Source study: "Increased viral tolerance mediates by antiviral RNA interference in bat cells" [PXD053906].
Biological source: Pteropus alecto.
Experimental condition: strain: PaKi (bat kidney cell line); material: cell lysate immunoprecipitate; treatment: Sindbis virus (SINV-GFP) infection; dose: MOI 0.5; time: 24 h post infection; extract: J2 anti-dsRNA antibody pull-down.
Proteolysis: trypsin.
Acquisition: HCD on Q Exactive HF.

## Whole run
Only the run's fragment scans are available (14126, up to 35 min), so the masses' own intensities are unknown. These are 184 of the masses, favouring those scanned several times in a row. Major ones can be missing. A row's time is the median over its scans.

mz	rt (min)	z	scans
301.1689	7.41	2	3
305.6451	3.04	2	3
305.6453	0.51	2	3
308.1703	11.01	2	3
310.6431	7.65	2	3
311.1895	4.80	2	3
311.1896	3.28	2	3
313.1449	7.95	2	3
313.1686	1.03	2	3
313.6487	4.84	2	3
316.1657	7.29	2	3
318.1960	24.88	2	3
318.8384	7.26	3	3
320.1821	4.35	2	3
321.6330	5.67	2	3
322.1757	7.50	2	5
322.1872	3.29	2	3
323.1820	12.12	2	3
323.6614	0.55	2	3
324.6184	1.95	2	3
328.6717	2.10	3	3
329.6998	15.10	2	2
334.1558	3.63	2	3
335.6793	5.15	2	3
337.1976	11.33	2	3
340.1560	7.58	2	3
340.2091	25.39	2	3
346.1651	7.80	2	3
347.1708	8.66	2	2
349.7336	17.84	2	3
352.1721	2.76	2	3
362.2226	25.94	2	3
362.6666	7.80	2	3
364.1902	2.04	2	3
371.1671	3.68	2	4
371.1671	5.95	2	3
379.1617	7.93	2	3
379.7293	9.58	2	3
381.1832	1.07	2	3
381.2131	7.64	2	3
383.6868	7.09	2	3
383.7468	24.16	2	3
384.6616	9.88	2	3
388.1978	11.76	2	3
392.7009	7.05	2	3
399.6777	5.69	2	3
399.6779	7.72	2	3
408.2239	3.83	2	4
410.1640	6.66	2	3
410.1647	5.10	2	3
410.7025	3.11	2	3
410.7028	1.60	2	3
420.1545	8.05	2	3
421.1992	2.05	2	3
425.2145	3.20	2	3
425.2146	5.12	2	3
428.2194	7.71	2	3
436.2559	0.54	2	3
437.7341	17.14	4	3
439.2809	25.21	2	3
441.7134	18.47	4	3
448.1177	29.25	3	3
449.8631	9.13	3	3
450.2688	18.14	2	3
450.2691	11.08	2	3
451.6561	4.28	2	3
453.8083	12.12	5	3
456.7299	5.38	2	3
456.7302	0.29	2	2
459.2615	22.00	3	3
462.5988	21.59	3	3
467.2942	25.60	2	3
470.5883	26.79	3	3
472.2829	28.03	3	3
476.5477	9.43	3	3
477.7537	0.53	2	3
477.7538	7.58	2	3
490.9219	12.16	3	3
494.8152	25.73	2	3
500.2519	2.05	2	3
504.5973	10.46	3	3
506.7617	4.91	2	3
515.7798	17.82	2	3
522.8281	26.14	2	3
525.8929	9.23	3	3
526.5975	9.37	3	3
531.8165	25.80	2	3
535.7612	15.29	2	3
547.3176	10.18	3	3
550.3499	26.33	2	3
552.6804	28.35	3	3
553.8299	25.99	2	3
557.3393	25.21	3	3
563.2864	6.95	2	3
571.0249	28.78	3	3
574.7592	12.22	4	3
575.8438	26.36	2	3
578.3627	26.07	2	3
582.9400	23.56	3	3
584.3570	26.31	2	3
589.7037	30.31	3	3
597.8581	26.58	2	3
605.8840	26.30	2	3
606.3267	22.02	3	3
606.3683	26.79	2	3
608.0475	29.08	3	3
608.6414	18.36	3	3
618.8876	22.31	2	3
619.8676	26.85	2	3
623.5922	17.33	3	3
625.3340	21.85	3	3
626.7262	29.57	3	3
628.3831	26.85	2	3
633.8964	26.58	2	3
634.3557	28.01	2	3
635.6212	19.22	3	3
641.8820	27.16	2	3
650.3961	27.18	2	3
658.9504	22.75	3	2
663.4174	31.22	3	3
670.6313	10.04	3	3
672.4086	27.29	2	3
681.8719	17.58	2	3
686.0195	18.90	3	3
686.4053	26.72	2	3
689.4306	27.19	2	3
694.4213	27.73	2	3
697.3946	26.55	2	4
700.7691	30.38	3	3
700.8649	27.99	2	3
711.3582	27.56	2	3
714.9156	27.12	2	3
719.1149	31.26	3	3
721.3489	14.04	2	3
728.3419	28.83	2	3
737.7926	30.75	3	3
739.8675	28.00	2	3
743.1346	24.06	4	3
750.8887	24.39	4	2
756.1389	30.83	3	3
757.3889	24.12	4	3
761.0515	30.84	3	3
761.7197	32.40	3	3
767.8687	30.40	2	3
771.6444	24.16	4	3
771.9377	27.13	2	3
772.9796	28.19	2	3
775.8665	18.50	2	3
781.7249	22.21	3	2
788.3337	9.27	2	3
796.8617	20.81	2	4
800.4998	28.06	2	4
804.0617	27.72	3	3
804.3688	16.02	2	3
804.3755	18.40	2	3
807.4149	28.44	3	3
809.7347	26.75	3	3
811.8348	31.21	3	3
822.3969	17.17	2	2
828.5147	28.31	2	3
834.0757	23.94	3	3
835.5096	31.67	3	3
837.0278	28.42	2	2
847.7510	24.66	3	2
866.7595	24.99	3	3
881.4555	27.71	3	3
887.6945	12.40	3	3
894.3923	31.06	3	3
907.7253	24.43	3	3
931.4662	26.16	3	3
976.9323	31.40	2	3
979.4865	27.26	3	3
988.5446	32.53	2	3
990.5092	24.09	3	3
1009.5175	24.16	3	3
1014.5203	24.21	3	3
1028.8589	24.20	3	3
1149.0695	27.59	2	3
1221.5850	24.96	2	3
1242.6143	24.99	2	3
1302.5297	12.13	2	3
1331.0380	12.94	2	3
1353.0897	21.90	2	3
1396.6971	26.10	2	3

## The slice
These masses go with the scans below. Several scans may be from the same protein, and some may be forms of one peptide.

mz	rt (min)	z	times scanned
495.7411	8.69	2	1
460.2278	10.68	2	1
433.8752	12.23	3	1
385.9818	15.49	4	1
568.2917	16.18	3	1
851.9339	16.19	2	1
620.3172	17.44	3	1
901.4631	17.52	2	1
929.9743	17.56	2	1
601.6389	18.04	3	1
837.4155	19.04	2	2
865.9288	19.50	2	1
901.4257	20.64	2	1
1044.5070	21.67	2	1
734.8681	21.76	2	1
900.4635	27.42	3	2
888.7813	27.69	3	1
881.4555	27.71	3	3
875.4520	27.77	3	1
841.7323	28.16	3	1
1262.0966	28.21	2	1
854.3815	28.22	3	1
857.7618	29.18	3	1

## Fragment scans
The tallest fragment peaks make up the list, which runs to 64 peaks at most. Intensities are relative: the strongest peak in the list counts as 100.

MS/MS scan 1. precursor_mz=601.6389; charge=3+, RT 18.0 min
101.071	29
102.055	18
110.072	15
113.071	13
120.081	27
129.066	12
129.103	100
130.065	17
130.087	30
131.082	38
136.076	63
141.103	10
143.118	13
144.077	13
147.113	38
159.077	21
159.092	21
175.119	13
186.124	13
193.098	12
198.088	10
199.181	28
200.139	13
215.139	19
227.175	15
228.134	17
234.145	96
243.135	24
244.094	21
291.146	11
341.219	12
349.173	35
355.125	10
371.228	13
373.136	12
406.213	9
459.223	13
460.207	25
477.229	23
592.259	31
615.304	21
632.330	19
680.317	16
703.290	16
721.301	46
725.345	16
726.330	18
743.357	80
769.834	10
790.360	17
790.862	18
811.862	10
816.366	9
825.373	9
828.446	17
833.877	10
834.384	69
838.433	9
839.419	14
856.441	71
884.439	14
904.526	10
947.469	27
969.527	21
Best candidate: KLEEDQIILEDQN[Deamidated]SK
Match confidence: very strong
From: Myosin-9 (PAL_GLEAN10015410, L5KG11)
Matched peaks: 129.103 is y1-H2O | 234.145 is y2 | 743.357 is b6 | 856.441 is b7 | 834.384 is y7 | 721.301 is y6 | 147.113 is y1 | 349.173 is y3 | 592.259 is y5 | 130.087 is y1-NH3 | 101.071 is imm Q | 199.181 is int II-CO | 947.469 is y8 | 460.207 is y4-NH3 | 243.135 is int LE | 477.229 is y4 | 244.094 is int DQ | 615.304 is b5 | 969.527 is b8 | 215.139 is int LE-CO | 102.055 is imm E | 726.330 is b6-NH3 | 828.446 is a7 | 725.345 is b6-H2O | 703.290 is y6-H2O | 227.175 is int II | 839.419 is b7-NH3 | 459.223 is y4-H2O | 371.228 is b3 | 373.136 is int EDQ | 355.125 is int EDQ-H2O | 838.433 is b7-H2O

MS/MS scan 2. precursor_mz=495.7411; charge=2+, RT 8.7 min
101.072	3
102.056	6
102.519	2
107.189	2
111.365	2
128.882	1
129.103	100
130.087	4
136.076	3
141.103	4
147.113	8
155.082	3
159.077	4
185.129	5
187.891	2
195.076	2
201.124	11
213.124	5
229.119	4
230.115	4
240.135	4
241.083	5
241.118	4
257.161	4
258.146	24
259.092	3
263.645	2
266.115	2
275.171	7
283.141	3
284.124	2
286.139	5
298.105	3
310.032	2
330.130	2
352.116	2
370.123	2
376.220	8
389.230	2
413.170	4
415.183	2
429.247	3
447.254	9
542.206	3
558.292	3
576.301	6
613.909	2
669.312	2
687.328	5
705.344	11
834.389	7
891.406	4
Best candidate: [Carbamidomethyl]-VEEEATQK
Match confidence: moderate
Other candidates: VE[Carbamidomethyl]EEATQK (very weak)
Positional isomers that this scan does not fully resolve.
From: Myosin-9 (PAL_GLEAN10015410, L5KG11), if the peptide is right
Matched peaks for the leading candidate: 129.103 is a1 | 258.146 is a2 | 705.344 is y6 | 447.254 is y4 | 376.220 is y3 | 147.113 is y1 | 834.389 is y7 | 275.171 is y2 | 576.301 is y5 | 102.056 is imm E | 687.328 is y6-H2O | 286.139 is b2 | 241.083 is int EE-H2O | 230.115 is int TQ | 130.087 is y1-NH3 | 257.161 is y2-H2O | 259.092 is int EE | 558.292 is y5-H2O | 101.072 is imm Q | 429.247 is y4-H2O | 415.183 is b3 | 330.130 is int EEA

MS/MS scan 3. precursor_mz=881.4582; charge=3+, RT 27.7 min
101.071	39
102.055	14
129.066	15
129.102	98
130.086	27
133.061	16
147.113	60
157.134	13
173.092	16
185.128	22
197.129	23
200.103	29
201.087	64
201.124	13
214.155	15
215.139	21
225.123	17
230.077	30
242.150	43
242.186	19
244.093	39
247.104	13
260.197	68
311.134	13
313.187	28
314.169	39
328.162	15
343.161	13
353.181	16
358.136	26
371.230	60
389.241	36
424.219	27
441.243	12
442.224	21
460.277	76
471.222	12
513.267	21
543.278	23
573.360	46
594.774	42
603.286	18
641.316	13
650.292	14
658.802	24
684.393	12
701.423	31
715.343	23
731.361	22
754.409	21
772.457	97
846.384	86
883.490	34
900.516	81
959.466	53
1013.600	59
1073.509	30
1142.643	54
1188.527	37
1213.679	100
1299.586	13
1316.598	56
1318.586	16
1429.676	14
Best candidate: KLEGDSTDLNDQIAELQAQIAELK
Match confidence: very strong
From: Myosin-9 (PAL_GLEAN10015410, L5KG11)
Matched peaks: 1213.679 is y11 | 129.102 is y1-H2O | 772.457 is y7 | 846.384 is b8 | 900.516 is y8 | 460.277 is y4 | 260.197 is y2 | 201.087 is int AE | 147.113 is y1 | 371.230 is b3 | 1013.600 is y9 | 1316.598 is b12 | 1142.643 is y10 | 959.466 is b9 | 573.360 is y5 | 242.150 is int QI | 594.774 is b11²⁺ | 314.169 is int IAE | 101.071 is imm Q | 244.093 is int DQ | 389.241 is y3 | 883.490 is y8-NH3 | 701.423 is y6 | 230.077 is int ND | 1073.509 is b10 | 200.103 is int QA | 313.187 is int QIA | 130.086 is y1-NH3 | 358.136 is int NDQ | 658.802 is b12²⁺ | 543.278 is b5 | 715.343 is b13²⁺ | 185.128 is int IA | 731.361 is b7 | 242.186 is b2 | 173.092 is int AE-CO | 328.162 is int QAQ | 214.155 is int QI-CO | 102.055 is imm E | 650.292 is b12-NH3²⁺ | 1429.676 is b13 | 343.161 is int DLN | 157.134 is int IA-CO | 471.222 is int LNDQ | 684.393 is y6-NH3 | 441.243 is int LQAQ

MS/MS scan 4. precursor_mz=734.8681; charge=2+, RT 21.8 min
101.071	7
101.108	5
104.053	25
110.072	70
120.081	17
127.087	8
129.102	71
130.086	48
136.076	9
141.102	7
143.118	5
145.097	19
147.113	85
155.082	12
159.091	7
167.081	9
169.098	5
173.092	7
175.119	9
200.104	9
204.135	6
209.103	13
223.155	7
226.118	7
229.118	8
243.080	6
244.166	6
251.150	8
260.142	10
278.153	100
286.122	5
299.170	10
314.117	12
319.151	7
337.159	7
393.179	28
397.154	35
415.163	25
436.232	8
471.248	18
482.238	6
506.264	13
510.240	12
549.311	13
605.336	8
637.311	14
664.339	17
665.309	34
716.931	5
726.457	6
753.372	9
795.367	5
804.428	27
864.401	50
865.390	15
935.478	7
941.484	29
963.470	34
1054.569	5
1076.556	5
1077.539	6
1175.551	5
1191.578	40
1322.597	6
Best candidate: [Gln->pyro-Glu]-QMATLHAQVIDMK
Match confidence: very strong
From: Myosin-9 (PAL_GLEAN10015410, L5KG11)
Matched peaks: 278.153 is y2 | 147.113 is y1 | 129.102 is y1-H2O | 110.072 is imm H | 864.401 is b8 | 130.086 is y1-NH3 | 1191.578 is b11 | 397.154 is b4-H2O | 963.470 is b9 | 665.309 is b6 | 941.484 is y8 | 393.179 is y3 | 804.428 is y7 | 415.163 is b4 | 104.053 is imm M | 145.097 is int AT-CO | 471.248 is y8²⁺ | 637.311 is a6 | 209.103 is int HA | 506.264 is y4 | 314.117 is b3 | 510.240 is b5-H2O | 155.082 is int AT-H2O | 260.142 is y2-H2O | 299.170 is int AQV | 200.104 is int AQ | 605.336 is y5 | 229.118 is int ID | 251.150 is int LH | 436.232 is int HAQV | 173.092 is int AT | 337.159 is int HAQ | 223.155 is int LH-CO | 101.071 is imm Q | 935.478 is a9 | 243.080 is b2 | 482.238 is b9²⁺ | 1076.556 is b10 | 1054.569 is y9 | 101.108 is imm K | 286.122 is a3

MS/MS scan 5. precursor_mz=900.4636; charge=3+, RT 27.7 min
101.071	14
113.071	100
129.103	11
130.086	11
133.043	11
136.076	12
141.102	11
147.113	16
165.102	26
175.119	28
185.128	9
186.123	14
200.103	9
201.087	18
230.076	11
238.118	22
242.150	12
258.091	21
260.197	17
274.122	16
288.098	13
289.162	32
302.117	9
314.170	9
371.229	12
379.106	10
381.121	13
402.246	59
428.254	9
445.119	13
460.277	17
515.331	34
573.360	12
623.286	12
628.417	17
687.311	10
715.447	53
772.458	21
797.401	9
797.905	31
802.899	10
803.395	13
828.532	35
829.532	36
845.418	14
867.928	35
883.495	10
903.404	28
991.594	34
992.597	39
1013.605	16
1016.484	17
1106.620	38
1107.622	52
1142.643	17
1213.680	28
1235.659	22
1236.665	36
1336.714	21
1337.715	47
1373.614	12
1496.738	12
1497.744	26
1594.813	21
Relative to scan 3, this peptide measures about 57.02 Da heavier. Recurring here: that scan's y1, y2, y4, y5, y7, y9, y10 and y11. Moved by the same mass, divided by the ion's charge: scan 3's b3 to 428.254, b8 to 903.404, b9 to 1016.484, b11²⁺ to 623.286, b12 to 1373.614.
Best candidate: [Carbamidomethyl]-KLEGDSTDLNDQIAELQAQIAELK
Match confidence: weak
Other candidates: K[Carbamidomethyl]LEGDSTDLNDQIAELQAQIAELK (very weak)
Positional isomers that this scan does not fully resolve.
From: Myosin-9 (PAL_GLEAN10015410, L5KG11), if the peptide is right
Matched peaks for the leading candidate: 1213.680 is y11 | 903.404 is b8 | 772.458 is y7 | 1142.643 is y10 | 460.277 is y4 | 1016.484 is b9 | 260.197 is y2 | 147.113 is y1 | 1013.605 is y9 | 186.123 is b1 | 101.071 is imm Q | 573.360 is y5 | 1373.614 is b12 | 371.229 is y3-H2O | 623.286 is b11²⁺ | 130.086 is y1-NH3 | 129.103 is y1-H2O | 141.102 is b2-H2O²⁺ | 687.311 is b12²⁺ | 883.495 is y8-NH3 | 314.170 is int IAE | 428.254 is b3

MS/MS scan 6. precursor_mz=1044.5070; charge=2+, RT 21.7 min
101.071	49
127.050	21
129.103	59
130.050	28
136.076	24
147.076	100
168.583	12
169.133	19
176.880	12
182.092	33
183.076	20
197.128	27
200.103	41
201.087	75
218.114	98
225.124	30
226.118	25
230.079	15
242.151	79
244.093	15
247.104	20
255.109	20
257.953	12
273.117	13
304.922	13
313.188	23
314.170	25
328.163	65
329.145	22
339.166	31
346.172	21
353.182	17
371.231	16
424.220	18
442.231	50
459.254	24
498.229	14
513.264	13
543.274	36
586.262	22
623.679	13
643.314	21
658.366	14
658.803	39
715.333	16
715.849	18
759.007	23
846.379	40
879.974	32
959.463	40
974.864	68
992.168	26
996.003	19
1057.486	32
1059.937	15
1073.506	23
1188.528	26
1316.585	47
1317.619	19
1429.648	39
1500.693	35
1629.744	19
Compared with scan 3, this peptide measures about 554.35 Da lighter. The peaks in common include scan 3's b3, b5, b8, b9, b10, b12, b12²⁺ and b13²⁺. Shifted by that mass: scan 3's y8 to 346.172 (y3 here), y9 to 459.254 (y4 here).
Best candidate: KLEGDSTDLNDQIAELQAQ
Match confidence: very strong
From: Myosin-9 (PAL_GLEAN10015410, L5KG11)
Matched peaks: 147.076 is y1 | 218.114 is y2 | 242.151 is int QI | 201.087 is y2-NH3 | 328.163 is y3-H2O | 442.231 is y4-NH3 | 101.071 is imm Q | 1316.585 is b12 | 200.103 is y2-H2O | 846.379 is b8 | 959.463 is b9 | 658.803 is b12²⁺ | 543.274 is b5 | 1500.693 is b14 | 130.050 is y1-NH3 | 1188.528 is b11 | 314.170 is int IAE | 459.254 is y4 | 1073.506 is b10 | 313.188 is int QIA | 586.262 is b11-NH3²⁺ | 329.145 is y3-NH3 | 346.172 is y3 | 1629.744 is b15 | 715.333 is b13²⁺ | 371.231 is b3 | 244.093 is int DQ

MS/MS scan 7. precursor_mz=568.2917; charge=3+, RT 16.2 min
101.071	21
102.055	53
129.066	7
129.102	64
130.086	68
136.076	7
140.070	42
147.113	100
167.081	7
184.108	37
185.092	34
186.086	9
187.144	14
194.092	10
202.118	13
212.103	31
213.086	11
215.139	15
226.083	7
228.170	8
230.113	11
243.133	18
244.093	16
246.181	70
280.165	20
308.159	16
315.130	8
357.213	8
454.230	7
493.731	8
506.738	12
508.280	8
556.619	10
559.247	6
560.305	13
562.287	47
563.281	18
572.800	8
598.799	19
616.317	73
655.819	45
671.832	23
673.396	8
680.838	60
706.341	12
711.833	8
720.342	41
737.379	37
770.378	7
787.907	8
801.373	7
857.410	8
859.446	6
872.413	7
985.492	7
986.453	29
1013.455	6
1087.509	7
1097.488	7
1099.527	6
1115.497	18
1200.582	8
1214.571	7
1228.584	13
Best candidate: QTLESERGELANEVK
Match confidence: very strong
From: Myosin-9 (PAL_GLEAN10015410, L5KG11)
Matched peaks: 147.113 is y1 | 616.317 is y11²⁺ | 246.181 is y2 | 130.086 is y1-NH3 | 129.102 is y1-H2O | 680.838 is y12²⁺ | 102.055 is imm E | 562.287 is parent-H2O³⁺ | 655.819 is b12-H2O²⁺ | 720.342 is b13-H2O²⁺ | 737.379 is y13²⁺ | 212.103 is b2-H2O | 671.832 is y12-H2O²⁺ | 101.071 is a1 | 598.799 is b11-H2O²⁺ | 243.133 is int LE | 563.281 is b10-H2O²⁺ | 244.093 is int NE | 215.139 is int TL | 187.144 is int TL-CO | 560.305 is y5 | 202.118 is a2 | 506.738 is b9-H2O²⁺ | 213.086 is b2-NH3 | 230.113 is b2 | 186.086 is int AN | 357.213 is y3-H2O | 787.907 is y14²⁺ | 572.800 is y10²⁺ | 508.280 is y9²⁺ | 228.170 is y2-H2O | 315.130 is int ANE | 226.083 is int NE-H2O | 454.230 is b4-H2O | 859.446 is y8 | 1013.455 is b9-NH3

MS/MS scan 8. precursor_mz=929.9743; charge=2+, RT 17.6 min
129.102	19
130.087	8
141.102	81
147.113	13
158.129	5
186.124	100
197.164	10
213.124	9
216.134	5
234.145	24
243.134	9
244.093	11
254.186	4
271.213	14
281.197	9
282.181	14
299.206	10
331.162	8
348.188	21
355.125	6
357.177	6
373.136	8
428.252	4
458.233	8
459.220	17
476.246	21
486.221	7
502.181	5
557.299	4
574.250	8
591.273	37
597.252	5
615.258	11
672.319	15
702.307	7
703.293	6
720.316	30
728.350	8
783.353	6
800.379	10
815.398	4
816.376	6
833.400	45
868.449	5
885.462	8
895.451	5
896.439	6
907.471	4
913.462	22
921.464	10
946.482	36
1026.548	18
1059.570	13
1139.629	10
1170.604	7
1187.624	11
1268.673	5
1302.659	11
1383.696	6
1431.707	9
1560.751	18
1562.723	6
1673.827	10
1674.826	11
Best candidate: [Carbamidomethyl]-KLEEDQIILEDQNSK
Match confidence: strong
From: Myosin-9 (PAL_GLEAN10015410, L5KG11)
Matched peaks: 186.124 is b1 | 833.400 is y7 | 591.273 is y5 | 946.482 is y8 | 720.316 is y6 | 234.145 is y2 | 913.462 is b7 | 348.188 is y3 | 476.246 is y4 | 129.102 is y1-H2O | 1026.548 is b8 | 1560.751 is y13 | 459.220 is y4-NH3 | 672.319 is b5 | 271.213 is a2 | 282.181 is b2-NH3 | 1059.570 is y9 | 147.113 is y1 | 1674.826 is y14 13C | 1302.659 is y11 | 244.093 is int DQ | 1187.624 is y10 | 921.464 is parent-NH3²⁺ | 299.206 is b2 | 1139.629 is b9 | 1673.827 is y14 | 800.379 is b6 | 243.134 is int LE | 281.197 is b2-H2O | 1431.707 is y12 | 130.087 is y1-NH3 | 373.136 is int EDQ | 331.162 is y3-NH3 | 885.462 is a7 | 458.233 is y4-H2O | 574.250 is y5-NH3 | 486.221 is int EDQI | 1170.604 is y10-NH3 | 702.307 is y6-H2O | 1383.696 is b11 | 816.376 is y7-NH3 | 896.439 is b7-NH3 | 355.125 is int EDQ-H2O | 783.353 is b6-NH3 | 703.293 is y6-NH3 | 357.177 is int DQI | 1268.673 is b10 | 502.181 is int EEDQ | 895.451 is b7-H2O | 216.134 is y2-H2O | 158.129 is a1 | 428.252 is b3

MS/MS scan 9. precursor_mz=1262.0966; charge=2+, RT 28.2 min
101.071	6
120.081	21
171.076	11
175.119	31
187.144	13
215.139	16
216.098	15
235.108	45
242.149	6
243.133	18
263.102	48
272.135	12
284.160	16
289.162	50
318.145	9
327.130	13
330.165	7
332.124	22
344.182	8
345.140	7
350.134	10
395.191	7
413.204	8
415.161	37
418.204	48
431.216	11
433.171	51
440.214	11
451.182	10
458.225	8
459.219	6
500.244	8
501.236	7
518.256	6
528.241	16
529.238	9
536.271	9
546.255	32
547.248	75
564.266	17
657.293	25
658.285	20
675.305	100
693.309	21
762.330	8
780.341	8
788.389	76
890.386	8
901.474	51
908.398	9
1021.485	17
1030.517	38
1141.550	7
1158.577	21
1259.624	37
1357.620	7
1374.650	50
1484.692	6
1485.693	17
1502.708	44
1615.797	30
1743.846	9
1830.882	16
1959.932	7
Best candidate: DFSTLESQLQDTQELLQEENR
Match confidence: very strong
From: Myosin-9 (PAL_GLEAN10015410, L5KG11)
Matched peaks: 675.305 is y5 | 788.389 is y6 | 547.248 is y4 | 433.171 is b4-H2O | 901.474 is y7 | 289.162 is y2 | 1374.650 is y11 | 418.204 is y3 | 263.102 is b2 | 235.108 is a2 | 1502.708 is y12 | 1030.517 is y8 | 1259.624 is y10 | 546.255 is b5-H2O | 175.119 is y1 | 1615.797 is y13 | 657.293 is y5-H2O | 332.124 is b3-H2O | 1158.577 is y9 | 693.309 is b6 | 120.081 is imm F | 658.285 is y5-NH3 | 243.133 is int LE | 1021.485 is b9 | 564.266 is b5 | 1485.693 is y12-NH3 | 1830.882 is y15 | 215.139 is int TL | 216.098 is int SQ | 187.144 is int TL-CO | 327.130 is int ESQ-H2O | 272.135 is y2-NH3 | 431.216 is int STLE | 350.134 is b3 | 451.182 is b4 | 908.398 is b8 | 536.271 is a5 | 529.238 is y4-H2O | 1743.846 is y14 | 890.386 is b8-H2O | 458.225 is int LESQ | 762.330 is b7-H2O | 780.341 is b7 | 344.182 is int TLE | 345.140 is int ESQ | 1959.932 is y16 | 330.165 is int LES | 1357.620 is y11-NH3 | 1141.550 is y9-NH3 | 242.149 is int QL | 101.071 is imm Q | 1484.692 is y12-H2O

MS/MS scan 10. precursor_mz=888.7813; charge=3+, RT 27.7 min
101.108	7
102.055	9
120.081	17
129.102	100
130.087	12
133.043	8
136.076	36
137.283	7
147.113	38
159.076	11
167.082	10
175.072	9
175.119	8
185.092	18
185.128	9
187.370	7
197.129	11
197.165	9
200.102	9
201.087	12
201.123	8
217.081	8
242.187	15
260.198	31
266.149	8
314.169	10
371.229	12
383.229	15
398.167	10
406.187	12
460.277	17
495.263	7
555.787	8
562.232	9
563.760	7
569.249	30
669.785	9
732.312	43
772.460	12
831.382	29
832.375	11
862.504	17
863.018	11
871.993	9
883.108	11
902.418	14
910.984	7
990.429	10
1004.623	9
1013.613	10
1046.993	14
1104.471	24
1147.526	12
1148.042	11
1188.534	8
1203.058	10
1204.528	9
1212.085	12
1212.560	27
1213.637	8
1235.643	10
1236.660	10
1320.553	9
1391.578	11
Best candidate: KLEGDSTDLNDQIAELQAQIAELK + a sodium ion in place of a proton (+21.982 Da) (site open)
Match confidence: weak
From: Myosin-9 (PAL_GLEAN10015410, L5KG11), if the peptide is right
Matched peaks: 129.102 is y1-H2O | 147.113 is y1 | 260.198 is y2 | 460.277 is y4 | 242.187 is b2 | 772.460 is y7 | 1212.085 is y22²⁺ | 371.229 is b3 | 130.087 is y1-NH3 | 883.108 is parent-NH3³⁺ | 314.169 is int IAE | 1013.613 is y9 | 1203.058 is b22²⁺ | 1235.643 is y11 | 102.055 is imm E | 1188.534 is b11 | 101.108 is a1

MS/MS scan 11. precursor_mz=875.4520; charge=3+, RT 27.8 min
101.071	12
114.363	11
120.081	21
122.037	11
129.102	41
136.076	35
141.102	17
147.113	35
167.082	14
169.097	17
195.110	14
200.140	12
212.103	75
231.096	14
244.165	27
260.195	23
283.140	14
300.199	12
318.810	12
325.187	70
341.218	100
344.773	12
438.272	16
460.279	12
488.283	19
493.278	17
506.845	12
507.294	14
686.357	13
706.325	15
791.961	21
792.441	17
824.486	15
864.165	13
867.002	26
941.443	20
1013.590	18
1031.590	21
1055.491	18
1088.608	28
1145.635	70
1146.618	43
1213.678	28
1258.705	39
Best candidate: KLEGD[Dehydrated]STDLNDQIAELQAQIAELK
Match confidence: very weak
Other candidates: KLEGDSTD[Dehydrated]LNDQIAELQAQIAELK (very weak); KLE[Dehydrated]GDSTDLNDQIAELQAQIAELK (very weak)
Positional isomers that this scan does not fully resolve.
From: Myosin-9 (PAL_GLEAN10015410, L5KG11), if the peptide is right
Matched peaks for the leading candidate: 129.102 is y1-H2O | 147.113 is y1 | 1213.678 is y11 | 260.195 is y2 | 941.443 is b9 | 1055.491 is b10 | 1013.590 is y9 | 706.325 is b13²⁺ | 507.294 is y9²⁺ | 460.279 is y4 | 101.071 is imm Q

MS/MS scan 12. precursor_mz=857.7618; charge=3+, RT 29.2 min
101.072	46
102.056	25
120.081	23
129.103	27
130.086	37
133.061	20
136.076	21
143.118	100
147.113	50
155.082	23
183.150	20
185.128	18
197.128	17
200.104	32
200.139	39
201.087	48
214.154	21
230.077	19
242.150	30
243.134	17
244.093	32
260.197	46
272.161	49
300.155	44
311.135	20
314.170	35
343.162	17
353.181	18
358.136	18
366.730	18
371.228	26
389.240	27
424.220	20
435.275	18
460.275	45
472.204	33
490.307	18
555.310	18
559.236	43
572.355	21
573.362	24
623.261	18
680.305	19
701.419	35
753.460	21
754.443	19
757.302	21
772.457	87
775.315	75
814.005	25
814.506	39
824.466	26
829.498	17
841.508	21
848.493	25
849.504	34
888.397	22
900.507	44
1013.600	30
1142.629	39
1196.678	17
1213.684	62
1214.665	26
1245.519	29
Best candidate: [Carbamidomethyl]-LEGDSTDLNDQIAELQAQIAELK
Match confidence: weak
Other candidates: LE[Carbamidomethyl]GDSTDLNDQIAELQAQIAELK (very weak); LEGD[Carbamidomethyl]STDLNDQIAELQAQIAELK (very weak)
Positional isomers that this scan does not fully resolve.
From: Myosin-9 (PAL_GLEAN10015410, L5KG11), if the peptide is right
Matched peaks for the leading candidate: 143.118 is a1 | 772.457 is y7 | 775.315 is b7 | 1213.684 is y11 | 147.113 is y1 | 272.161 is a2 | 201.087 is int AE | 101.072 is imm Q | 260.197 is y2 | 460.275 is y4 | 300.155 is b2 | 900.507 is y8 | 559.236 is b5 | 130.086 is y1-NH3 | 314.170 is int IAE | 701.419 is y6 | 472.204 is b4 | 200.104 is int QA | 244.093 is int DQ | 242.150 is int QI | 1013.600 is y9 | 1245.519 is b11 | 389.240 is y3 | 129.103 is y1-H2O | 371.228 is y3-H2O | 102.056 is imm E | 573.362 is y5 | 888.397 is b8 | 214.154 is int QI-CO | 757.302 is b7-H2O | 230.077 is int ND | 754.443 is y7-H2O | 358.136 is int NDQ | 185.128 is int IA | 343.162 is int DLN | 243.134 is int EL

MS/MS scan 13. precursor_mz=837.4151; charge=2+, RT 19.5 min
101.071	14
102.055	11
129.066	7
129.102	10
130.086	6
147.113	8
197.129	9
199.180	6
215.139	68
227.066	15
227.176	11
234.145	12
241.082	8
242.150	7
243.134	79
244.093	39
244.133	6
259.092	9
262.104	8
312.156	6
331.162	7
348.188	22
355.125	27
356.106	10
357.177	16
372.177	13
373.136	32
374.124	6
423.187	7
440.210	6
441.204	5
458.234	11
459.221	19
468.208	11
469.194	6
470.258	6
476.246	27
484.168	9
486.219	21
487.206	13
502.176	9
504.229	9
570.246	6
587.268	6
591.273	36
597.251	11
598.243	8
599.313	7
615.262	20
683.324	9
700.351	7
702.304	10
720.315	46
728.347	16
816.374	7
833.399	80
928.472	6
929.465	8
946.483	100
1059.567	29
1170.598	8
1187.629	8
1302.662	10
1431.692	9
Compared with scan 8, this peptide measures about 185.12 Da lighter. Shared peaks include that scan's y5, y6, y7, y8, y9, y10, y11 and y12. Moved by the same mass: scan 8's b3 to 243.134 (b2 here), b5 to 487.206 (b4 here), b6 to 615.262 (b5 here), b7 to 728.347 (b6 here).
Best candidate: LEEDQIILEDQNSK
Match confidence: very strong
From: Myosin-9 (PAL_GLEAN10015410, L5KG11)
Matched peaks: 946.483 is y8 | 833.399 is y7 | 243.134 is b2 | 215.139 is a2 | 720.315 is y6 | 244.093 is int DQ | 591.273 is y5 | 373.136 is int EDQ | 1059.567 is y9 | 355.125 is int EDQ-H2O | 476.246 is y4 | 348.188 is y3 | 486.219 is int EDQI | 615.262 is b5 | 459.221 is y4-NH3 | 728.347 is b6 | 357.177 is int DQI | 101.071 is imm Q | 372.177 is b3 | 487.206 is b4 | 234.145 is y2 | 458.234 is y4-H2O | 597.251 is b5-H2O | 102.055 is imm E | 227.176 is int II | 129.102 is y1-H2O | 1302.662 is y11 | 702.304 is y6-H2O | 259.092 is int EE | 502.176 is int EEDQ | 1431.692 is y12 | 241.082 is int EE-H2O | 147.113 is y1 | 929.465 is y8-NH3 | 1187.629 is y10 | 1170.598 is y10-NH3 | 700.351 is a6 | 816.374 is y7-NH3 | 331.162 is y3-NH3 | 242.150 is int QI | 130.086 is y1-NH3 | 469.194 is b4-H2O | 928.472 is y8-H2O | 199.180 is int II-CO | 470.258 is int DQII | 587.268 is a5

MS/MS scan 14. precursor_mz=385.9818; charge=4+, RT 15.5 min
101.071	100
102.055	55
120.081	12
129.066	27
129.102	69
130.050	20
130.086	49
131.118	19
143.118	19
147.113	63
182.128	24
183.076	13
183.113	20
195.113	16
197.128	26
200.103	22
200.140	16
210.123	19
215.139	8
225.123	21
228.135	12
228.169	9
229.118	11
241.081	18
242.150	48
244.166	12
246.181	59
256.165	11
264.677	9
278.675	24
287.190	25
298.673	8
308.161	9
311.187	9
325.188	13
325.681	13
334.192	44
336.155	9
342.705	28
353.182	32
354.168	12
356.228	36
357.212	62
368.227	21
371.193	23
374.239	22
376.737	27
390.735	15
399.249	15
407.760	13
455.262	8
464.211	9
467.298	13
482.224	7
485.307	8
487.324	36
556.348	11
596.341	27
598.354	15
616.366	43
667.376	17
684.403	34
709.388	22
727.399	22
Best candidate: KKVEAQLQELQVK
Match confidence: very strong
From: Myosin-9 (PAL_GLEAN10015410, L5KG11)
Matched peaks: 101.071 is imm Q | 129.102 is b2²⁺ | 147.113 is y1 | 357.212 is y3-NH3 | 246.181 is y2 | 102.055 is imm E | 130.086 is y1-NH3 | 242.150 is int QL | 334.192 is b6-NH3²⁺ | 616.366 is y5 | 356.228 is y3-H2O | 487.324 is y4 | 684.403 is b6 | 353.182 is int LQE-H2O | 342.705 is b6²⁺ | 278.675 is b5²⁺ | 371.193 is int LQE | 200.103 is int AQ | 374.239 is y3 | 727.399 is y6-NH3 | 667.376 is b6-NH3 | 200.140 is int QV-CO | 598.354 is y5-H2O | 390.735 is b7-NH3²⁺ | 399.249 is b7²⁺ | 467.298 is b4-H2O | 228.135 is int QV | 244.166 is y4²⁺ | 556.348 is b5 | 229.118 is int VE | 228.169 is y2-H2O | 485.307 is b4

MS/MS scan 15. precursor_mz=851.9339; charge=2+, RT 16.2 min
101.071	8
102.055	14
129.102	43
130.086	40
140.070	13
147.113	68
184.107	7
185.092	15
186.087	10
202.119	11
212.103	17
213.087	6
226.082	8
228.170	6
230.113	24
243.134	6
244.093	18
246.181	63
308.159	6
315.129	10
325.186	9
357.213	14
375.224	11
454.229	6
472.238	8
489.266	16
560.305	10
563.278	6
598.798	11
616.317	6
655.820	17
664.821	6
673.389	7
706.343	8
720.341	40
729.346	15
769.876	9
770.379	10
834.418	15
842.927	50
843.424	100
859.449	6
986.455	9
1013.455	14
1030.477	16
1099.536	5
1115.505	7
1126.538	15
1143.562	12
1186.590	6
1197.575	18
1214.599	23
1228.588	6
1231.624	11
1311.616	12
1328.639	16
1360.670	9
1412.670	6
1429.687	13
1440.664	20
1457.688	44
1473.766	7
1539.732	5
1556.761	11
The same neutral mass as scan 7, in a different charge state and at about the same time. The peaks in common include that scan's b2, y1, y2, y5, y8 and y11²⁺.
Best candidate: QTLESERGELANEVK
Match confidence: very strong
From: Myosin-9 (PAL_GLEAN10015410, L5KG11)
Matched peaks: 843.424 is parent-NH3²⁺ | 147.113 is y1 | 246.181 is y2 | 842.927 is parent-H2O²⁺ | 1457.688 is b13 | 129.102 is y1-H2O | 130.086 is y1-NH3 | 720.341 is b13-H2O²⁺ | 230.113 is b2 | 1214.599 is b11 | 1440.664 is b13-NH3 | 244.093 is int NE | 1197.575 is b11-NH3 | 212.103 is b2-H2O | 655.820 is b12-H2O²⁺ | 489.266 is y4 | 1328.639 is b12 | 1030.477 is b9 | 729.346 is b13²⁺ | 1126.538 is b10-NH3 | 1013.455 is b9-NH3 | 102.055 is imm E | 357.213 is y3-H2O | 1429.687 is a13 | 1143.562 is b10 | 1311.616 is b12-NH3 | 1231.624 is y11 | 1556.761 is b14 | 202.119 is a2 | 598.798 is b11-H2O²⁺ | 375.224 is y3 | 770.379 is b14-H2O²⁺ 13C | 560.305 is y5 | 315.129 is int ANE | 186.087 is int AN | 1360.670 is y12 | 325.186 is b3-H2O | 769.876 is b14-H2O²⁺ | 226.082 is int NE-H2O | 101.071 is a1 | 472.238 is b4 | 1473.766 is y13 | 673.389 is y6 | 664.821 is b12²⁺ | 454.229 is b4-H2O | 228.170 is y2-H2O | 243.134 is int LE | 616.317 is y11²⁺ | 213.087 is b2-NH3 | 563.278 is b10-H2O²⁺ | 859.449 is y8 | 1539.732 is b14-NH3

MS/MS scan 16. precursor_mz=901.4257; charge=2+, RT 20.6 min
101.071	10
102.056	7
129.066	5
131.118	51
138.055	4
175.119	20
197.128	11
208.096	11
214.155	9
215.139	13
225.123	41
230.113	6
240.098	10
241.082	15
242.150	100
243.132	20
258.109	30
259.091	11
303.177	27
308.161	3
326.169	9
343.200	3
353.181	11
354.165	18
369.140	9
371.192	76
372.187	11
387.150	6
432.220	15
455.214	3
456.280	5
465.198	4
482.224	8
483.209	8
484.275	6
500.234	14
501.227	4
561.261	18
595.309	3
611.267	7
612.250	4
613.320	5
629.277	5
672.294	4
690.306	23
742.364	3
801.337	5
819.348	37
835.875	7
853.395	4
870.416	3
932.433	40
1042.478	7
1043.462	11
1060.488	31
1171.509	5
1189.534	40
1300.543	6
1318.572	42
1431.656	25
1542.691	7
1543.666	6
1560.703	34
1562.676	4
Best candidate: IQELEEQLEEEEGAR
Match confidence: very strong
From: Myosin-9 (PAL_GLEAN10015410, L5KG11)
Matched peaks: 242.150 is b2 | 371.192 is b3 | 1318.572 is y11 | 225.123 is b2-NH3 | 932.433 is y8 | 1189.534 is y10 | 819.348 is y7 | 1560.703 is y13 | 1060.488 is y9 | 258.109 is int QE | 303.177 is y3 | 1431.656 is y12 | 690.306 is y6 | 175.119 is y1 | 243.132 is int EL | 354.165 is b3-NH3 | 561.261 is y5 | 241.082 is int EE-H2O | 432.220 is y4 | 500.234 is int QELE | 215.139 is int EL-CO | 259.091 is int EE | 1043.462 is y9-NH3 | 353.181 is b3-H2O | 101.071 is imm Q | 240.098 is int QE-H2O | 369.140 is int EEQ-H2O | 214.155 is a2 | 102.056 is imm E | 1542.691 is y13-H2O | 1042.478 is y9-H2O | 835.875 is y14-H2O²⁺ | 1543.666 is y13-NH3 | 387.150 is int EEQ | 484.275 is b4 | 230.113 is int QE-CO | 1171.509 is y10-H2O | 613.320 is b5 | 129.066 is int GA | 801.337 is y7-H2O | 456.280 is a4 | 853.395 is b7-NH3 | 672.294 is y6-H2O | 742.364 is b6 | 595.309 is b5-H2O | 870.416 is b7 | 343.200 is a3

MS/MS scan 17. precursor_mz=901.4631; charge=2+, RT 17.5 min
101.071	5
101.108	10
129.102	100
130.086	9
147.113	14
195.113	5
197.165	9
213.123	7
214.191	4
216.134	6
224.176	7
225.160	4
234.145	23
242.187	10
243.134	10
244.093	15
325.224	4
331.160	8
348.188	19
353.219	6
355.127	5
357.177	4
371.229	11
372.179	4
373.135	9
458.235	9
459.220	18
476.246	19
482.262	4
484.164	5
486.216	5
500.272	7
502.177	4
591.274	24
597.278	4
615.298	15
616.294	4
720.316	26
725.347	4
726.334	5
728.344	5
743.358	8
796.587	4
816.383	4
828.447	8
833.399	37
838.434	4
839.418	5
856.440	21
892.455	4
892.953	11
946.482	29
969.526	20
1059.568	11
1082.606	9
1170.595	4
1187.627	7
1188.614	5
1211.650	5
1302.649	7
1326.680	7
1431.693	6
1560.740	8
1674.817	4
Against scan 8, the neutral mass is about 57.02 Da lighter. The peaks in common include scan 8's y6, y7, y8, y9, y10, y11, y12 and y13. Shifted by that mass: that scan's b2 to 242.187, b3 to 371.229, b5 to 615.298, b6 to 743.358, b7 to 856.440.
Best candidate: KLEEDQIILEDQNSK
Match confidence: very strong
From: Myosin-9 (PAL_GLEAN10015410, L5KG11)
Matched peaks: 129.102 is y1-H2O | 833.399 is y7 | 946.482 is y8 | 720.316 is y6 | 591.274 is y5 | 234.145 is y2 | 856.440 is b7 | 969.526 is b8 | 348.188 is y3 | 476.246 is y4 | 459.220 is y4-NH3 | 244.093 is int DQ | 615.298 is b5 | 147.113 is y1 | 1059.568 is y9 | 892.953 is parent-NH3²⁺ | 371.229 is b3 | 243.134 is int LE | 242.187 is b2 | 101.108 is a1 | 373.135 is int EDQ | 130.086 is y1-NH3 | 1082.606 is b9 | 458.235 is y4-H2O | 743.358 is b6 | 331.160 is y3-NH3 | 1560.740 is y13 | 828.447 is a7 | 224.176 is b2-H2O | 1302.649 is y11 | 500.272 is b4 | 1326.680 is b11 | 1187.627 is y10 | 353.219 is b3-H2O | 1431.693 is y12 | 216.134 is y2-H2O | 486.216 is int EDQI | 726.334 is b6-NH3 | 1211.650 is b10 | 839.418 is b7-NH3 | 355.127 is int EDQ-H2O | 101.071 is imm Q | 838.434 is b7-H2O | 357.177 is int DQI | 372.179 is int LEE | 725.347 is b6-H2O | 214.191 is a2 | 482.262 is b4-H2O | 225.160 is b2-NH3 | 502.177 is int EEDQ | 892.455 is parent-H2O²⁺ | 1170.595 is y10-NH3

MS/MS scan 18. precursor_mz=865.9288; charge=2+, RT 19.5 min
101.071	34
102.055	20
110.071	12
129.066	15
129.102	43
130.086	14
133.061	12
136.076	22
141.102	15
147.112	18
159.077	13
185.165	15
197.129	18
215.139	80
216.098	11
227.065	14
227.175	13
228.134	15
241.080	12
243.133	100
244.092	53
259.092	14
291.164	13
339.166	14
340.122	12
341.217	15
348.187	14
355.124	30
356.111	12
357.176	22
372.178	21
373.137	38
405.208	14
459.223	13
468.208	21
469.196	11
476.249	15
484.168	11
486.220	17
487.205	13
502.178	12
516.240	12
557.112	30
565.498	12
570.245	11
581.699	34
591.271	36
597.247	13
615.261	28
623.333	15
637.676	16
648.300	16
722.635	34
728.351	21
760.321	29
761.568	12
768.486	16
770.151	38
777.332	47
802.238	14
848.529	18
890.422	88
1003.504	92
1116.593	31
Compared with scan 13, the neutral mass is about 57.03 Da heavier. The peaks in common include that scan's b3, b4, b5, b6, y1, y3, y4 and y5. Shifted by that mass: that scan's y6 to 777.332, y7 to 890.422, y8 to 1003.504, y9 to 1116.593.
Best candidate: LEEDQIILE[Carbamidomethyl]DQNSK
Match confidence: moderate
Other candidates: LEEDQIILED[Carbamidomethyl]QNSK (very weak)
Positional isomers that this scan does not fully resolve.
From: Myosin-9 (PAL_GLEAN10015410, L5KG11), if the peptide is right
Matched peaks for the leading candidate: 243.133 is b2 | 1003.504 is y8 | 890.422 is y7 | 215.139 is a2 | 244.092 is int DQ | 777.332 is y6 | 129.102 is y1-H2O | 373.137 is int EDQ | 591.271 is y5 | 101.071 is imm Q | 1116.593 is y9 | 355.124 is int EDQ-H2O | 760.321 is y6-NH3 | 615.261 is b5 | 357.176 is int DQI | 728.351 is b6 | 372.178 is b3 | 102.055 is imm E | 147.112 is y1 | 486.220 is int EDQI | 476.249 is y4 | 130.086 is y1-NH3 | 348.187 is y3 | 259.092 is int EE | 597.247 is b5-H2O | 459.223 is y4-NH3 | 227.175 is int II | 487.205 is b4 | 241.080 is int EE-H2O | 502.178 is int EEDQ | 216.098 is int DQ-CO | 469.196 is b4-H2O

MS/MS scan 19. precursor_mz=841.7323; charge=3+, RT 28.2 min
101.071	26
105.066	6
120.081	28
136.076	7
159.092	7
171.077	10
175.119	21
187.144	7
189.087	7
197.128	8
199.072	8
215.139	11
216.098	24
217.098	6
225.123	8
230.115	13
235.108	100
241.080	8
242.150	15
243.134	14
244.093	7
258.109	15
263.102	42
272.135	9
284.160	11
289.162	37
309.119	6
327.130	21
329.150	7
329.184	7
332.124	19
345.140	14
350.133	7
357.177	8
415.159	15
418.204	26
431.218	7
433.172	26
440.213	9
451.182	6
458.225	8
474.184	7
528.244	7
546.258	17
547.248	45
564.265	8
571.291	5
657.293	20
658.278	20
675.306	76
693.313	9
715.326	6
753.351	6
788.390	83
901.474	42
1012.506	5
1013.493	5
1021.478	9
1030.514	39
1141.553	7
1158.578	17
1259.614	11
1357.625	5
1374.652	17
Same neutral mass as scan 9, at another charge and at about the same time. The peaks in common include that scan's y4, y5, y6, y7, y8, y9, y10 and y11.
Best candidate: DFSTLESQLQDTQELLQEENR
Match confidence: very strong
From: Myosin-9 (PAL_GLEAN10015410, L5KG11)
Matched peaks: 235.108 is a2 | 788.390 is y6 | 675.306 is y5 | 547.248 is y4 | 901.474 is y7 | 263.102 is b2 | 1030.514 is y8 | 289.162 is y2 | 120.081 is imm F | 418.204 is y3 | 433.172 is b4-H2O | 101.071 is imm Q | 216.098 is int SQ | 175.119 is y1 | 327.130 is int ESQ-H2O | 658.278 is y5-NH3 | 657.293 is y5-H2O | 332.124 is b3-H2O | 1158.578 is y9 | 546.258 is b5-H2O | 1374.652 is y11 | 242.150 is int QL | 258.109 is int QE | 243.134 is int LE | 345.140 is int ESQ | 230.115 is int TQ | 1259.614 is y10 | 215.139 is int TL | 171.077 is int ST-H2O | 693.313 is b6 | 1021.478 is b9 | 272.135 is y2-NH3 | 197.128 is int TL-H2O | 458.225 is int LESQ | 564.265 is b5 | 225.123 is int LE-H2O | 357.177 is int LQD | 189.087 is int ST | 350.133 is b3 | 329.184 is int SQL | 187.144 is int TL-CO | 474.184 is int DTQE | 329.150 is y5-H2O²⁺ | 244.093 is int QD | 1141.553 is y9-NH3 | 451.182 is b4 | 1013.493 is y8-NH3 | 1357.625 is y11-NH3 | 1012.506 is y8-H2O

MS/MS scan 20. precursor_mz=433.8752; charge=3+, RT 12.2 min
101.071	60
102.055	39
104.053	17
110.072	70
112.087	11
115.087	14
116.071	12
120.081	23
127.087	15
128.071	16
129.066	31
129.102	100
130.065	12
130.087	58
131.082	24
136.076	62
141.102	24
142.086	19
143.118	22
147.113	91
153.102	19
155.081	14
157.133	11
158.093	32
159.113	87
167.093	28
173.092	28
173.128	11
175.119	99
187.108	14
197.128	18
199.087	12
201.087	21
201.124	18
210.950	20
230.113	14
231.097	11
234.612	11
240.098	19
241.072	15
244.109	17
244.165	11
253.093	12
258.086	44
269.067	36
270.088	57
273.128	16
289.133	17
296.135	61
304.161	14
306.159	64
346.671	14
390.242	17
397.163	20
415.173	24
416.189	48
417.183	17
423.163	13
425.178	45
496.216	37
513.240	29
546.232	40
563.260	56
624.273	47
Best candidate: TH[Carbamidomethyl]EAQIQEMR
Match confidence: weak
Other candidates: [Carbamidomethyl]-THEAQIQEMR (very weak)
Positional isomers that this scan does not fully resolve.
From: Myosin-9 (PAL_GLEAN10015410, L5KG11), if the peptide is right
Matched peaks for the leading candidate: 175.119 is y1 | 110.072 is imm H | 306.159 is y2 | 296.135 is b2 | 101.071 is imm Q | 563.260 is y4 | 624.273 is b5 | 425.178 is b3 | 546.232 is y4-NH3 | 102.055 is imm E | 496.216 is b4 | 158.093 is y1-NH3 | 104.053 is imm M | 289.133 is y2-NH3 | 273.128 is y4-H2O²⁺ | 112.087 is imm R-NH3

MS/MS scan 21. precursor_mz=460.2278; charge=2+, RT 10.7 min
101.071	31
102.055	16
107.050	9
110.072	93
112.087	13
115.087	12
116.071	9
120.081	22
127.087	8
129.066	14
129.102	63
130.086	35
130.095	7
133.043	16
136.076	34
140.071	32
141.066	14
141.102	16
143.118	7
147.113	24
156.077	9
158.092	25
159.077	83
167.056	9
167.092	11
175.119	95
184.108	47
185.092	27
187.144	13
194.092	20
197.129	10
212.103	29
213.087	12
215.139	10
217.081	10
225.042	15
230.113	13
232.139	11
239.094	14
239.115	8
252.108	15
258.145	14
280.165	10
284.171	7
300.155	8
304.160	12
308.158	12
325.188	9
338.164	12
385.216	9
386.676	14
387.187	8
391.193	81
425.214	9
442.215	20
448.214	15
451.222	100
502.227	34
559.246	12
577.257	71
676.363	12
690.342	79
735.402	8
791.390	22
Against scan 15, the neutral mass is about 783.41 Da lighter. Shared peaks include that scan's b2. Shifted by that mass: scan 15's y12 to 577.257 (y4 here), y13 to 690.342 (y5 here).
Best candidate: QTLE[Carbamidomethyl]SER
Match confidence: moderate
From: Myosin-9 (PAL_GLEAN10015410, L5KG11), if the peptide is right
Matched peaks: 451.222 is parent-H2O²⁺ | 175.119 is y1 | 391.193 is y3 | 690.342 is y5 | 577.257 is y4 | 101.071 is a1 | 212.103 is b2-H2O | 158.092 is y1-NH3 | 791.390 is y6 | 102.055 is imm E | 230.113 is b2 | 112.087 is imm R-NH3 | 559.246 is y4-H2O | 304.160 is y2 | 213.087 is b2-NH3 | 325.188 is b3-H2O | 387.187 is int LE[Carbamidomethyl]S

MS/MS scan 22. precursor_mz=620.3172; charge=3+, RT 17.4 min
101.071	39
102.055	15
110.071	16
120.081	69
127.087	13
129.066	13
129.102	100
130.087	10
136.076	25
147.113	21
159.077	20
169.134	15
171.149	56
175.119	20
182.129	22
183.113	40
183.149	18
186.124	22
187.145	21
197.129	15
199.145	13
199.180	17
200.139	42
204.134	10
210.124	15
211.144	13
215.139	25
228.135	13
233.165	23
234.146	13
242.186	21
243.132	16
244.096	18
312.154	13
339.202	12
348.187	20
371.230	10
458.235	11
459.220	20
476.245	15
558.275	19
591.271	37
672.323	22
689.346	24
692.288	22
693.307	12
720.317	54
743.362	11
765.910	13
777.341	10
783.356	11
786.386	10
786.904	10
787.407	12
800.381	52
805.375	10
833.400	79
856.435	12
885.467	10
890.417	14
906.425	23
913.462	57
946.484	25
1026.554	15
Best candidate: KLEE[Carbamidomethyl]DQIILEDQNSK
Match confidence: weak
Other candidates: KLEED[Carbamidomethyl]QIILEDQNSK (very weak)
Positional isomers that this scan does not fully resolve.
From: Myosin-9 (PAL_GLEAN10015410, L5KG11), if the peptide is right
Matched peaks for the leading candidate: 129.102 is y1-H2O | 833.400 is y7 | 913.462 is b7 | 720.317 is y6 | 800.381 is b6 | 101.071 is imm Q | 591.271 is y5 | 946.484 is y8 | 672.323 is b5 | 242.186 is b2 | 147.113 is y1 | 459.220 is y4-NH3 | 348.187 is y3 | 476.245 is y4 | 1026.554 is b8 | 102.055 is imm E | 234.146 is y2 | 783.356 is b6-NH3 | 458.235 is y4-H2O | 130.087 is y1-NH3 | 371.230 is b3 | 885.467 is a7

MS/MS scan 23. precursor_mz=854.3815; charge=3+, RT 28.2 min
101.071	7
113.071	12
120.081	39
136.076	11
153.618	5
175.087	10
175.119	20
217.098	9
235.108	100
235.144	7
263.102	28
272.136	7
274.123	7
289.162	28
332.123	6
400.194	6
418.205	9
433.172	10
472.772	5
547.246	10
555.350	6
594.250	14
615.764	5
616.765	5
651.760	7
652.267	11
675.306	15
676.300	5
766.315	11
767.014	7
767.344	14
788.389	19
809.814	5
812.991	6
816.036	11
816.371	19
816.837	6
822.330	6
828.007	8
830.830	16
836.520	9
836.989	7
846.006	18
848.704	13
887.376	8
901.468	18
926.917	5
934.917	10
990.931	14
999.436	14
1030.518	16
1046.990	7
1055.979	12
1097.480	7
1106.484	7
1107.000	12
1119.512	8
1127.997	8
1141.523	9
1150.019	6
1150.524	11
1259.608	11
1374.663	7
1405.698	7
Compared with scan 9, this peptide measures about 37.94 Da heavier. Shared peaks include that scan's y3, y4, y5, y6, y7, y8, y10 and y11.
Best candidate: DFSTLESQLQDTQELLQEENR with a calcium ion in place of two protons (+37.947 Da); the site is not settled
Match confidence: strong
From: Myosin-9 (PAL_GLEAN10015410, L5KG11)
Matched peaks: 235.108 is a2 | 120.081 is imm F | 263.102 is b2 | 289.162 is y2 | 175.119 is y1 | 816.371 is y20³⁺ 13C | 788.389 is y6 | 901.468 is y7 | 1030.518 is y8 | 675.306 is y5 | 767.344 is y19³⁺ 13C | 990.931 is y16-NH3²⁺ | 999.436 is y16²⁺ | 848.704 is parent-NH3³⁺ | 1055.979 is y17²⁺ | 1259.608 is y10 | 1150.524 is y19²⁺ 13C | 816.036 is y20³⁺ | 433.172 is b4-H2O | 547.246 is y4 | 1141.523 is y19-NH3²⁺ | 418.205 is y3 | 101.071 is imm Q | 1046.990 is y17-H2O²⁺ | 1374.663 is y11 | 274.123 is y4²⁺ | 272.136 is y2-NH3 | 767.014 is y19³⁺ | 1150.019 is y19²⁺ | 332.123 is b3-H2O | 400.194 is y3-H2O

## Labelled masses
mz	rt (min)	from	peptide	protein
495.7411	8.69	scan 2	[Carbamidomethyl]-VEEEATQK (uncertain)	Myosin-9 (L5KG11), if the peptide is right
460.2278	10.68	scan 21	QTLE[Carbamidomethyl]SER (uncertain)	Myosin-9 (L5KG11), if the peptide is right
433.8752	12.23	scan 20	TH[Carbamidomethyl]EAQIQEMR (only a guess)	Myosin-9 (L5KG11), if the peptide is right
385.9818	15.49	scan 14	KKVEAQLQELQVK	Myosin-9 (L5KG11)
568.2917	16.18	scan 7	QTLESERGELANEVK	Myosin-9 (L5KG11)
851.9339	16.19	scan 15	QTLESERGELANEVK	Myosin-9 (L5KG11)
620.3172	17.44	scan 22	KLEE[Carbamidomethyl]DQIILEDQNSK (only a guess)	Myosin-9 (L5KG11), if the peptide is right
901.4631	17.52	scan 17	KLEEDQIILEDQNSK	Myosin-9 (L5KG11)
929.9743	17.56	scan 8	[Carbamidomethyl]-KLEEDQIILEDQNSK	Myosin-9 (L5KG11)
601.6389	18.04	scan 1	KLEEDQIILEDQN[Deamidated]SK	Myosin-9 (L5KG11)
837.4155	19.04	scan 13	LEEDQIILEDQNSK	Myosin-9 (L5KG11)
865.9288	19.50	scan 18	LEEDQIILE[Carbamidomethyl]DQNSK (uncertain)	Myosin-9 (L5KG11), if the peptide is right
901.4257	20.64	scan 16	IQELEEQLEEEEGAR	Myosin-9 (L5KG11)
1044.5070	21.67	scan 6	KLEGDSTDLNDQIAELQAQ	Myosin-9 (L5KG11)
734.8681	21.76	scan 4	[Gln->pyro-Glu]-QMATLHAQVIDMK	Myosin-9 (L5KG11)
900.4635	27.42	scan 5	[Carbamidomethyl]-KLEGDSTDLNDQIAELQAQIAELK (uncertain)	Myosin-9 (L5KG11), if the peptide is right
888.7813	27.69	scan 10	KLEGDSTDLNDQIAELQAQIAELK, carrying a sodium ion in place of a proton (+21.982 Da) at an undetermined site (only a guess)	Myosin-9 (L5KG11), if the peptide is right
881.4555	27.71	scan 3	KLEGDSTDLNDQIAELQAQIAELK	Myosin-9 (L5KG11)
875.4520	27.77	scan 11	KLEGD[Dehydrated]STDLNDQIAELQAQIAELK (only a guess)	Myosin-9 (L5KG11), if the peptide is right
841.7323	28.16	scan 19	DFSTLESQLQDTQELLQEENR	Myosin-9 (L5KG11)
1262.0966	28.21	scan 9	DFSTLESQLQDTQELLQEENR	Myosin-9 (L5KG11)
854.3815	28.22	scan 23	DFSTLESQLQDTQELLQEENR and a calcium ion in place of two protons (+37.947 Da), position not fixed by the fragments	Myosin-9 (L5KG11)
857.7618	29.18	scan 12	[Carbamidomethyl]-LEGDSTDLNDQIAELQAQIAELK (only a guess)	Myosin-9 (L5KG11), if the peptide is right

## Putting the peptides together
- Scans 1, 3, 4, 6, 7, 8, 9, 13, 14, 15, 16, 17, 19 and 23: 9 peptides of Myosin-9 (PAL_GLEAN10015410, L5KG11). These scans cover residues 966-980, 996-1010, 1073-1096, 1241-1255, 1269-1281, 1323-1343 and 1379-1391 of its 1981 residues. Scans 2, 5, 10, 11, 12, 18, 20, 21 and 22 may belong here too.